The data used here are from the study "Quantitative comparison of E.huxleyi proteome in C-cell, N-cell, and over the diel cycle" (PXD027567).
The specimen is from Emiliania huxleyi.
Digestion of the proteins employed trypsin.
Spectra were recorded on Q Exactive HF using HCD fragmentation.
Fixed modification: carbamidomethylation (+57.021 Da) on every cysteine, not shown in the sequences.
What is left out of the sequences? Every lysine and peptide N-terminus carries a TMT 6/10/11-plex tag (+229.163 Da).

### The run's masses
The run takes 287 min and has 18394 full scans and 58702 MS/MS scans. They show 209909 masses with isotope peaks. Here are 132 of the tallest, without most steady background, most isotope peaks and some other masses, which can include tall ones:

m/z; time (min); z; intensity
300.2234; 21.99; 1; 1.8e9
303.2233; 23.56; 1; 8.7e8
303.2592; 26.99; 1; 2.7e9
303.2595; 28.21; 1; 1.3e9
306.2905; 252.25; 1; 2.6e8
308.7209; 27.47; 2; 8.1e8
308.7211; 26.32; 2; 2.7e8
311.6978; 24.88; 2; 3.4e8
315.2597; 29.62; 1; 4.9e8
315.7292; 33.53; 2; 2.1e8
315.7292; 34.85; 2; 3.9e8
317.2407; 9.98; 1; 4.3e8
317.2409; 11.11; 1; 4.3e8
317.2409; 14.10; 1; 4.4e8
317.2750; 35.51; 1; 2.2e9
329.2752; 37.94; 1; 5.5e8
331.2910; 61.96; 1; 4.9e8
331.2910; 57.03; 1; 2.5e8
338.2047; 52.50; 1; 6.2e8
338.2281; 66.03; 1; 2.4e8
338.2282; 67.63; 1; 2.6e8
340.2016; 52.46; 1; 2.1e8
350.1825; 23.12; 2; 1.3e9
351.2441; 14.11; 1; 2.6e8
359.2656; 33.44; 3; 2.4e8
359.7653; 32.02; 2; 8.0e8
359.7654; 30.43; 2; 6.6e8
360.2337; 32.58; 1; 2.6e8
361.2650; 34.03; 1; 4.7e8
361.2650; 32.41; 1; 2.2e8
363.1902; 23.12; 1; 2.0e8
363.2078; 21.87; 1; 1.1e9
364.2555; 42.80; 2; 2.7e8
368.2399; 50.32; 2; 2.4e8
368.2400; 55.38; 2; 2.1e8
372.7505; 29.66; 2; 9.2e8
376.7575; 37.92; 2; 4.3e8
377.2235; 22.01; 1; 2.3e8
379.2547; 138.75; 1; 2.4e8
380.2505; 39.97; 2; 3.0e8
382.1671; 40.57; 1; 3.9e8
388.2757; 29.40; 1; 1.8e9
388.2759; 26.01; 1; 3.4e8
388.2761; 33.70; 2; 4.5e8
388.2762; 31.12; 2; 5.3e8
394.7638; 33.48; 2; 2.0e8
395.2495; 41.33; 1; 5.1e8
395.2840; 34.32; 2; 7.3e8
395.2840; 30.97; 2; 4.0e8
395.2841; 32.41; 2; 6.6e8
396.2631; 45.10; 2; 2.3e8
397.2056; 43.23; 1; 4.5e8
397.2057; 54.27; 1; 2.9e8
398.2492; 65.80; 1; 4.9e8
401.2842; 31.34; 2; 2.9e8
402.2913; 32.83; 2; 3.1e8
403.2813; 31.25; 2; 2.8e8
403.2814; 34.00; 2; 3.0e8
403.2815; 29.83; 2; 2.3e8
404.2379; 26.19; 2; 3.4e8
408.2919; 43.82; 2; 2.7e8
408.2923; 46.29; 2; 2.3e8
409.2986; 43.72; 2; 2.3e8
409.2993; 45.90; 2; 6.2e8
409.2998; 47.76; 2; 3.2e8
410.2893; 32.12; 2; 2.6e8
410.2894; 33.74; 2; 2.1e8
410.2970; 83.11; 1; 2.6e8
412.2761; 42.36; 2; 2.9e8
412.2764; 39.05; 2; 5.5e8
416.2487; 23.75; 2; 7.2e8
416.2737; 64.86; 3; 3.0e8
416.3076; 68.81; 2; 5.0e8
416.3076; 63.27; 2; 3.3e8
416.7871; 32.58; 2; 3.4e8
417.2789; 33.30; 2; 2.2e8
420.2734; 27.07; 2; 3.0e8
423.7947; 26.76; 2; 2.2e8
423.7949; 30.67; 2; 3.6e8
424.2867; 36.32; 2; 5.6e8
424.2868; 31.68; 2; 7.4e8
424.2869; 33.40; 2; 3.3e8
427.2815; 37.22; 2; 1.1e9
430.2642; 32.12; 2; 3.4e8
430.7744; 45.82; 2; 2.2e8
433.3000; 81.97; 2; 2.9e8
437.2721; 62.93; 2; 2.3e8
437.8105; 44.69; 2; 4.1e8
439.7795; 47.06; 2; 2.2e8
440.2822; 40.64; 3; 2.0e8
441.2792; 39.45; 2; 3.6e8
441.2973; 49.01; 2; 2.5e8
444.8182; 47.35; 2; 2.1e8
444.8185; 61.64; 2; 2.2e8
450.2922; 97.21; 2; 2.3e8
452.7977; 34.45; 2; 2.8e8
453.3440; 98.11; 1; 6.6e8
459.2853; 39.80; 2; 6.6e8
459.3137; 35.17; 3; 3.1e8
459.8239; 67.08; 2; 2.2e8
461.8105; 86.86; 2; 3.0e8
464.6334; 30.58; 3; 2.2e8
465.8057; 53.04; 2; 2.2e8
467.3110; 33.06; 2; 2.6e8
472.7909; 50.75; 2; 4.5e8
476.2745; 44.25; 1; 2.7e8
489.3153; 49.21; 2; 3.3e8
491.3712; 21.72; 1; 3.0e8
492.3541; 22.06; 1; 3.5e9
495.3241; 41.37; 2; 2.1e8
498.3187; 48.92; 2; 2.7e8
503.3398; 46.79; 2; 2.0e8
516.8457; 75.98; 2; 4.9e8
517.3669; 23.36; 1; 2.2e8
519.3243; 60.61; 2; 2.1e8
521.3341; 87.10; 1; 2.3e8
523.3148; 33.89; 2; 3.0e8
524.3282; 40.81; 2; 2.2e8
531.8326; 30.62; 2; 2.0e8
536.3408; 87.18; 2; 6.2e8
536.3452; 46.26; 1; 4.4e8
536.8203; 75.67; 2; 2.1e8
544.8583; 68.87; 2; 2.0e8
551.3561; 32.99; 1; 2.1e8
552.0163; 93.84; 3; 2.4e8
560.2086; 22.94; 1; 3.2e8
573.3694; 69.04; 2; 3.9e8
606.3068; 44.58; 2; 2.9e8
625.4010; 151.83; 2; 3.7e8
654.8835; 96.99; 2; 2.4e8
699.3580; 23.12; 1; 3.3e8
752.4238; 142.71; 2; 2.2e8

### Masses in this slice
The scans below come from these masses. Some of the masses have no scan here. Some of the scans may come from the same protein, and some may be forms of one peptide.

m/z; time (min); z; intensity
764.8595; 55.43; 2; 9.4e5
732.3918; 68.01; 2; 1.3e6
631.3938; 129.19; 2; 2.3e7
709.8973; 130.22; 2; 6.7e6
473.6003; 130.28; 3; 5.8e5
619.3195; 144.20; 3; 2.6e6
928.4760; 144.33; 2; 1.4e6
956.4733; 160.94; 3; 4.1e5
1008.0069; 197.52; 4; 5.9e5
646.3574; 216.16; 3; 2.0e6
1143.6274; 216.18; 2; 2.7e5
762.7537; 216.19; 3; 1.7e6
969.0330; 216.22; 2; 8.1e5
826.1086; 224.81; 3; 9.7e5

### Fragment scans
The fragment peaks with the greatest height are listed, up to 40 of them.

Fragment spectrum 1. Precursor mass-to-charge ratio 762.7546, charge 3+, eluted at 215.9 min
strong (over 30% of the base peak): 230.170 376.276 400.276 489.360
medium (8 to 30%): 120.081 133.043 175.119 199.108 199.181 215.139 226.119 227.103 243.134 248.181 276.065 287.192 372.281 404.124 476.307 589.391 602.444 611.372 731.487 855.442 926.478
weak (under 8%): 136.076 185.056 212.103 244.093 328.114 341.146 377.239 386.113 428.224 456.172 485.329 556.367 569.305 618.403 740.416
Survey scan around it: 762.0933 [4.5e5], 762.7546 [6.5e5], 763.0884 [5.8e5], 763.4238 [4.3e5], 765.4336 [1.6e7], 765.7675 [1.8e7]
Peak identities:
376.276  y1
489.360  y2
602.444  y3
731.487  y4
287.192  b1
400.276  b2
611.372  b4
740.416  b5
855.442  b6
926.478  b7
372.281  a2
212.103  internal PN
215.139  internal IE-CO
243.134  internal IE
244.093  internal NE
276.065  internal CD
341.146  internal PNE
404.124  internal CDQ
456.172  internal PNED
133.043  Imm-C(cam)
230.170  whole tag
Leading candidate: GIPNEDACDQLIELIK (99%)
Protein: 4-hydroxy-3-methylbut-2-en-1-yl diphosphate synthase (ferredoxin), chloroplastic (EMIHUDRAFT_442353, R1EVZ7)

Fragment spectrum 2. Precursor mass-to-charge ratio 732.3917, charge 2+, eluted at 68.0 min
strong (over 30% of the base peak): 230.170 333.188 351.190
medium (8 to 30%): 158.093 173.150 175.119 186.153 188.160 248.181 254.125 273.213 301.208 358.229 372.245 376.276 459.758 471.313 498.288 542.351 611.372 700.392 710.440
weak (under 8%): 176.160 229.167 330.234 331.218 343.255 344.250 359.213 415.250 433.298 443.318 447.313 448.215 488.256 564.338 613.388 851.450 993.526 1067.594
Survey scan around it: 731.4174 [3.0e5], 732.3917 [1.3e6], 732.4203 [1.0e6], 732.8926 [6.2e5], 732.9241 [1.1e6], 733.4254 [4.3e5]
Peak identities:
175.119  y1
333.188  y3
448.215  y4
358.229  b1
415.250  b2
158.093  y1-NH3
498.288  b3-CH4SO
611.372  b4-CH4SO
710.440  b5-CH4SO
1067.594  b8-CH4SO
330.234  a1
700.392  prec-CH4SO^2
230.170  whole tag
Leading candidate: QGM(+15.99)LVLEDGTR (80%)
Protein: Carbamoyl phosphate synthase arginine-specific large chain (EHUX00137_LOCUS19680, A0A7S3WED0), if the peptide is right

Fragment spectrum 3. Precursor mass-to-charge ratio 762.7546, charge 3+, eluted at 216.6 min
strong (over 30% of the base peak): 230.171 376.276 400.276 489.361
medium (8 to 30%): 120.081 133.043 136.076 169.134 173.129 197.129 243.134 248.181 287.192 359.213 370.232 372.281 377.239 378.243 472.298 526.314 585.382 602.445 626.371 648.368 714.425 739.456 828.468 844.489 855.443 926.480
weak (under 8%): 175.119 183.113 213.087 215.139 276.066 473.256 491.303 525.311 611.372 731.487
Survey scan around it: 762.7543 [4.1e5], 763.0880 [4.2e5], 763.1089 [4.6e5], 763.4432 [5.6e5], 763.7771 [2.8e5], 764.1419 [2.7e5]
The same precursor as scan 1. The peaks in common include that scan's b2, b4, b6, b7, y1, y2, y3 and y4.
Peak identities:
376.276  y1
489.361  y2
602.445  y3
731.487  y4
287.192  b1
400.276  b2
611.372  b4
855.443  b6
926.480  b7
372.281  a2
215.139  internal IE-CO
243.134  internal IE
276.066  internal CD
133.043  Imm-C(cam)
230.171  whole tag
Leading candidate: GIPNEDACDQLIELIK (99%)
Protein: 4-hydroxy-3-methylbut-2-en-1-yl diphosphate synthase (ferredoxin), chloroplastic (EMIHUDRAFT_442353, R1EVZ7)

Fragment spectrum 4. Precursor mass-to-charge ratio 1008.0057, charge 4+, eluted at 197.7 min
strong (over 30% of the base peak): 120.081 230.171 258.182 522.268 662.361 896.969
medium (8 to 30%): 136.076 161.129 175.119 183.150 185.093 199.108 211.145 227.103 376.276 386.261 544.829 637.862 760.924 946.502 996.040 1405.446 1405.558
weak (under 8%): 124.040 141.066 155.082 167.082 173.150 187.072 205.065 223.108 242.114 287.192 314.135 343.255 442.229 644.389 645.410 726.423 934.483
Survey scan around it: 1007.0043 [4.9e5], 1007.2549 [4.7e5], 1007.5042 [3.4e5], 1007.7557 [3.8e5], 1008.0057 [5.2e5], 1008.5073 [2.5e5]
Peak identities:
175.119  y1
522.268  y4
287.192  b1
386.261  b2
662.361  b8^2
896.969  b13^2
946.502  b14^2
996.040  b15^2
167.082  internal PS-H2O
185.093  internal PS
187.072  internal GE
199.108  internal PE-CO
205.065  internal GM(+15.99)
227.103  internal PE
314.135  internal PES
120.081  Imm-F
136.076  Imm-Y
230.171  whole tag
Leading candidate: GVSFGCEKPVSGEVVFTTGM(+15.99)VGYPESLTDPSYR via the M+2 peak (90%)
Protein: Carbamoyl phosphate synthase arginine-specific large chain (EHUX00137_LOCUS19680, A0A7S3WED0)

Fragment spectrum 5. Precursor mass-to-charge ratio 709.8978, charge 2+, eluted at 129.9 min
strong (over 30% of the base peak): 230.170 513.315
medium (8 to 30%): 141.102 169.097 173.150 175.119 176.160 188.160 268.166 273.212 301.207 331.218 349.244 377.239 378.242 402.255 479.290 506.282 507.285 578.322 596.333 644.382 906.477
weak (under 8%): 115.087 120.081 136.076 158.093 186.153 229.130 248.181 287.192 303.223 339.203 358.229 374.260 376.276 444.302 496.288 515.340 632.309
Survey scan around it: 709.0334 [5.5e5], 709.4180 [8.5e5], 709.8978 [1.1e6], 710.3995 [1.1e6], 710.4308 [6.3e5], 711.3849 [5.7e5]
Peak identities:
175.119  y1
513.315  y5
301.207  b1
402.255  b2
515.340  b3
644.382  b4
906.477  b6
158.093  y1-NH3
229.130  y2-NH3
496.288  y5-NH3
273.212  a1
374.260  a2
268.166  internal PAV
339.203  internal PAVA
120.081  Imm-F
230.170  whole tag
Leading candidate: ATIEFDPAVAR (90%)
Protein: Carbamoyl phosphate synthase arginine-specific large chain (EHUX00137_LOCUS19680, A0A7S3WED0)

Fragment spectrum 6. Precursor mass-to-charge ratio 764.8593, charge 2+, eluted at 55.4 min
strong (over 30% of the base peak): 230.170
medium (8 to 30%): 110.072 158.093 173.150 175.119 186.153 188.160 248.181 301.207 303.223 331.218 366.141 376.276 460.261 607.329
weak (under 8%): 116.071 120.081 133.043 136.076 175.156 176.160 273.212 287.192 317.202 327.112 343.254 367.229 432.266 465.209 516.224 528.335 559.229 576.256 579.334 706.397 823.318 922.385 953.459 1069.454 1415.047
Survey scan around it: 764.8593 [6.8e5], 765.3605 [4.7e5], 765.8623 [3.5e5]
Peak identities:
175.119  y1
576.256  y5
823.318  y7
922.385  y8
1069.454  y9
331.218  b1
460.261  b2
607.329  b3
706.397  b4
953.459  b6
158.093  y1-NH3
559.229  y5-NH3
303.223  a1
432.266  a2
579.334  a3
120.081  Imm-F
133.043  Imm-C(cam)
230.170  whole tag
Leading candidate: TEFVSCPSCGR (99%)
Protein: 4-hydroxy-3-methylbut-2-en-1-yl diphosphate synthase (ferredoxin), chloroplastic (EMIHUDRAFT_442353, R1EVZ7)

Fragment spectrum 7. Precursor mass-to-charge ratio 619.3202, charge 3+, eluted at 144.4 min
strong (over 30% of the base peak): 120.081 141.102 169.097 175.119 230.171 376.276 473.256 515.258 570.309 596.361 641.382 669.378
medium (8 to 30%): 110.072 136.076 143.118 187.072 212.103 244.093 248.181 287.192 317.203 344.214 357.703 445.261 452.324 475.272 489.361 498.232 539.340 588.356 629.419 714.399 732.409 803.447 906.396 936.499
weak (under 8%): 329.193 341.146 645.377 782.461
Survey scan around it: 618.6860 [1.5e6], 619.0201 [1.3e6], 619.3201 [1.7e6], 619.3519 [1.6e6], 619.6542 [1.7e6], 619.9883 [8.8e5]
Peak identities:
175.119  y1
515.258  y4
906.396  y7
287.192  b1
344.214  b2
473.256  b3
570.309  b4
669.378  b5
782.461  b6
498.232  y4-NH3
445.261  a3
641.382  a5
141.102  internal PA-CO
169.097  internal PA
187.072  internal GE
212.103  internal PN
244.093  internal NE
341.146  internal PNE
120.081  Imm-F
230.171  whole tag
Leading candidate: GGEPVLPAFEDPNER (99%)
Protein: Carbamoyl phosphate synthase arginine-specific large chain (EHUX00137_LOCUS19680, A0A7S3WED0)
Likely co-fragmented peptide: SASLSGAVGEGLGYK, charge 3, m/z 618.69; its peaks: y1 376.276, b3 475.272, y2 539.340, b4 588.356, y3 596.361, b6 732.409, b7 803.447

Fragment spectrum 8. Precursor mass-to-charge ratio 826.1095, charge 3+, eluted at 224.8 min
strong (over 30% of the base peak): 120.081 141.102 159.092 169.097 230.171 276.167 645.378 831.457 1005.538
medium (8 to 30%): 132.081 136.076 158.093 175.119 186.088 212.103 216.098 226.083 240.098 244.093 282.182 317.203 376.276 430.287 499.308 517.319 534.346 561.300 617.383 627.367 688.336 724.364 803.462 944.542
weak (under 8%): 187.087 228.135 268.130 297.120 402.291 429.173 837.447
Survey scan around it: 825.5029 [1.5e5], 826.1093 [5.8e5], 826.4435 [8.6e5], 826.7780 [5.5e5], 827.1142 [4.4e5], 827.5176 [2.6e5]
Peak identities:
175.119  y1
276.167  y2
561.300  y5
724.364  y6
837.447  y7
1005.538  y9
317.203  b1
430.287  b2
517.319  b3
645.378  b4
831.457  b5
944.542  b6
158.093  y1-NH3
499.308  b3-H2O
627.367  b4-H2O
402.291  a2
617.383  a4
803.462  a5
141.102  internal PA-CO
169.097  internal PA
186.088  internal QG
216.098  internal SQ
226.083  internal NE-H2O
228.135  internal LN
244.093  internal NE
282.182  internal PAL
429.173  internal NEQG
136.076  Imm-Y
159.092  Imm-W
230.171  whole tag
Leading candidate: SLSQWLNEQGVPALYGIDTR (99%)
Protein: Carbamoyl phosphate synthase arginine-specific large chain (EHUX00137_LOCUS19680, A0A7S3WED0)

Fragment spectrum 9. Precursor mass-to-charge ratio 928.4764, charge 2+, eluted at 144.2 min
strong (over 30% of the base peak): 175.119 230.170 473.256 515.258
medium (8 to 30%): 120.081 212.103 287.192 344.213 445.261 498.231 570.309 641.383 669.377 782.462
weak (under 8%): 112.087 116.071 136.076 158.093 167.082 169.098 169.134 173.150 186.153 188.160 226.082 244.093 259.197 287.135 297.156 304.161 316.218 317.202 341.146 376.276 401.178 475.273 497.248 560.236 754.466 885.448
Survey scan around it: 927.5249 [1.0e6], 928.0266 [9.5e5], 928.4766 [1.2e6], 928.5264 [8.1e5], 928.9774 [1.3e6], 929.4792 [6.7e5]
The same neutral mass as scan 7, in a different charge state and at about the same time. Recurring here: scan 7's b1, b2, b3, b4, b5, b6, y1 and y4.
Peak identities:
175.119  y1
304.161  y2
515.258  y4
287.192  b1
344.213  b2
473.256  b3
570.309  b4
669.377  b5
782.462  b6
158.093  y1-NH3
287.135  y2-NH3
401.178  y3-NH3
497.248  y4-H2O
498.231  y4-NH3
259.197  a1
316.218  a2
445.261  a3
641.383  a5
754.466  a6
169.098  internal PA
212.103  internal PN
226.082  internal NE-H2O
244.093  internal NE
341.146  internal PNE
560.236  internal PAFED
112.087  Imm-R-NH3
120.081  Imm-F
230.170  whole tag
Leading candidate: GGEPVLPAFEDPNER (99%)
Protein: Carbamoyl phosphate synthase arginine-specific large chain (EHUX00137_LOCUS19680, A0A7S3WED0)

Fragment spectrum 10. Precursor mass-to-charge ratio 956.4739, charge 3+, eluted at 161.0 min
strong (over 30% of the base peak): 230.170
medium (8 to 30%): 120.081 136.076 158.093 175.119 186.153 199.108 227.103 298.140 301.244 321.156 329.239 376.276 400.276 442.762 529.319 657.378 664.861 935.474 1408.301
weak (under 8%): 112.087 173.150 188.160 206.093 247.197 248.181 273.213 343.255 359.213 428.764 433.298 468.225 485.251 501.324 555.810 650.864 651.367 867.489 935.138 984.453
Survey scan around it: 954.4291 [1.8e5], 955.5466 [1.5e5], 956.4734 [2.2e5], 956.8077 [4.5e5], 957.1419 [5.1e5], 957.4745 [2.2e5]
Peak identities:
175.119  y1
485.251  y3
329.239  b1
400.276  b2
529.319  b3
657.378  b4
442.762  b6^2
555.810  b8^2
664.861  b10^2
158.093  y1-NH3
321.156  y2-NH3
468.225  y3-NH3
984.453  y9-CH4SO
867.489  b6-NH3
301.244  a1
501.324  a3
935.138  prec-CH4SO^3
199.108  internal PE-CO
227.103  internal PE
298.140  internal PEA
112.087  Imm-R-NH3
120.081  Imm-F
136.076  Imm-Y
230.170  whole tag
Leading candidate: VAEQARPEAFVGSTFGSNSAM(+15.99)FYR (90%)
Protein: a variant or close relative of Carbamoyl phosphate synthase arginine-specific large chain (EHUX00137_LOCUS19680, A0A7S3WED0)

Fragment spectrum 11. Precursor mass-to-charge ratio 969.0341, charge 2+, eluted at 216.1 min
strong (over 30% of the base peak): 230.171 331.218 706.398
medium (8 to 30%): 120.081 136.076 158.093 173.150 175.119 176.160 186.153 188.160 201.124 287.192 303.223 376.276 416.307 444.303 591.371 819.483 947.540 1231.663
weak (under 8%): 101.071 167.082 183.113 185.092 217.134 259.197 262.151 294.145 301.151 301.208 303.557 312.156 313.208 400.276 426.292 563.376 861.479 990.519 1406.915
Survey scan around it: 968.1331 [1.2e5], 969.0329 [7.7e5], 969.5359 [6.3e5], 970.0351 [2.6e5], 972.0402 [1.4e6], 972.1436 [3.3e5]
Peak identities:
175.119  y1
262.151  y2
861.479  y8
990.519  y9
1231.663  y11
331.218  b1
444.303  b2
591.371  b3
706.398  b4
819.483  b5
947.540  b6
158.093  y1-NH3
426.292  b2-H2O
303.223  a1
416.307  a2
563.376  a3
183.113  internal VT-H2O
201.124  internal VT
301.151  internal TAQ
101.071  Imm-Q
120.081  Imm-F
230.171  whole tag
Leading candidate: TLFDLQEVTAQISSR (99%)
Protein: 4-hydroxy-3-methylbut-2-en-1-yl diphosphate synthase (ferredoxin), chloroplastic (EMIHUDRAFT_442353, R1EVZ7)

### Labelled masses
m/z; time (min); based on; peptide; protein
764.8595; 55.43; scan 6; TEFVSCPSCGR; 4-hydroxy-3-methylbut-2-en-1-yl diphosphate synthase (ferredoxin), chloroplastic (R1EVZ7)
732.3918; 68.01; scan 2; QGM(+15.99)LVLEDGTR (uncertain); Carbamoyl phosphate synthase arginine-specific large chain (A0A7S3WED0), if the peptide is right
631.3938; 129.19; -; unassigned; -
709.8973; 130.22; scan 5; ATIEFDPAVAR; Carbamoyl phosphate synthase arginine-specific large chain (A0A7S3WED0)
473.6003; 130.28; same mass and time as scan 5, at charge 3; ATIEFDPAVAR; Carbamoyl phosphate synthase arginine-specific large chain (A0A7S3WED0)
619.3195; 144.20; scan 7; GGEPVLPAFEDPNER; Carbamoyl phosphate synthase arginine-specific large chain (A0A7S3WED0)
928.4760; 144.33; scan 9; GGEPVLPAFEDPNER; Carbamoyl phosphate synthase arginine-specific large chain (A0A7S3WED0)
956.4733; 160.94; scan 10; VAEQARPEAFVGSTFGSNSAM(+15.99)FYR; a variant or close relative of Carbamoyl phosphate synthase arginine-specific large chain (A0A7S3WED0)
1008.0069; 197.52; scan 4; GVSFGCEKPVSGEVVFTTGM(+15.99)VGYPESLTDPSYR via the M+2 peak; Carbamoyl phosphate synthase arginine-specific large chain (A0A7S3WED0)
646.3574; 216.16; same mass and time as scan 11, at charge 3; TLFDLQEVTAQISSR; 4-hydroxy-3-methylbut-2-en-1-yl diphosphate synthase (ferredoxin), chloroplastic (R1EVZ7)
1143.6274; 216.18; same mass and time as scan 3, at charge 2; GIPNEDACDQLIELIK; 4-hydroxy-3-methylbut-2-en-1-yl diphosphate synthase (ferredoxin), chloroplastic (R1EVZ7)
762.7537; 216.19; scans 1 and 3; GIPNEDACDQLIELIK; 4-hydroxy-3-methylbut-2-en-1-yl diphosphate synthase (ferredoxin), chloroplastic (R1EVZ7)
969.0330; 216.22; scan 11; TLFDLQEVTAQISSR; 4-hydroxy-3-methylbut-2-en-1-yl diphosphate synthase (ferredoxin), chloroplastic (R1EVZ7)
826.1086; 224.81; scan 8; SLSQWLNEQGVPALYGIDTR; Carbamoyl phosphate synthase arginine-specific large chain (A0A7S3WED0)

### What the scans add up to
- Scans 1, 3, 6 and 11: 3 peptides of 4-hydroxy-3-methylbut-2-en-1-yl diphosphate synthase (ferredoxin), chloroplastic (EMIHUDRAFT_442353, R1EVZ7). These scans cover residues 669-694 and 743-758 of its 780 residues.
- Scans 4, 5, 7, 8, 9 and 10: 5 peptides of Carbamoyl phosphate synthase arginine-specific large chain (EHUX00137_LOCUS19680, A0A7S3WED0) or of its close relatives. Scan 2 may belong here too.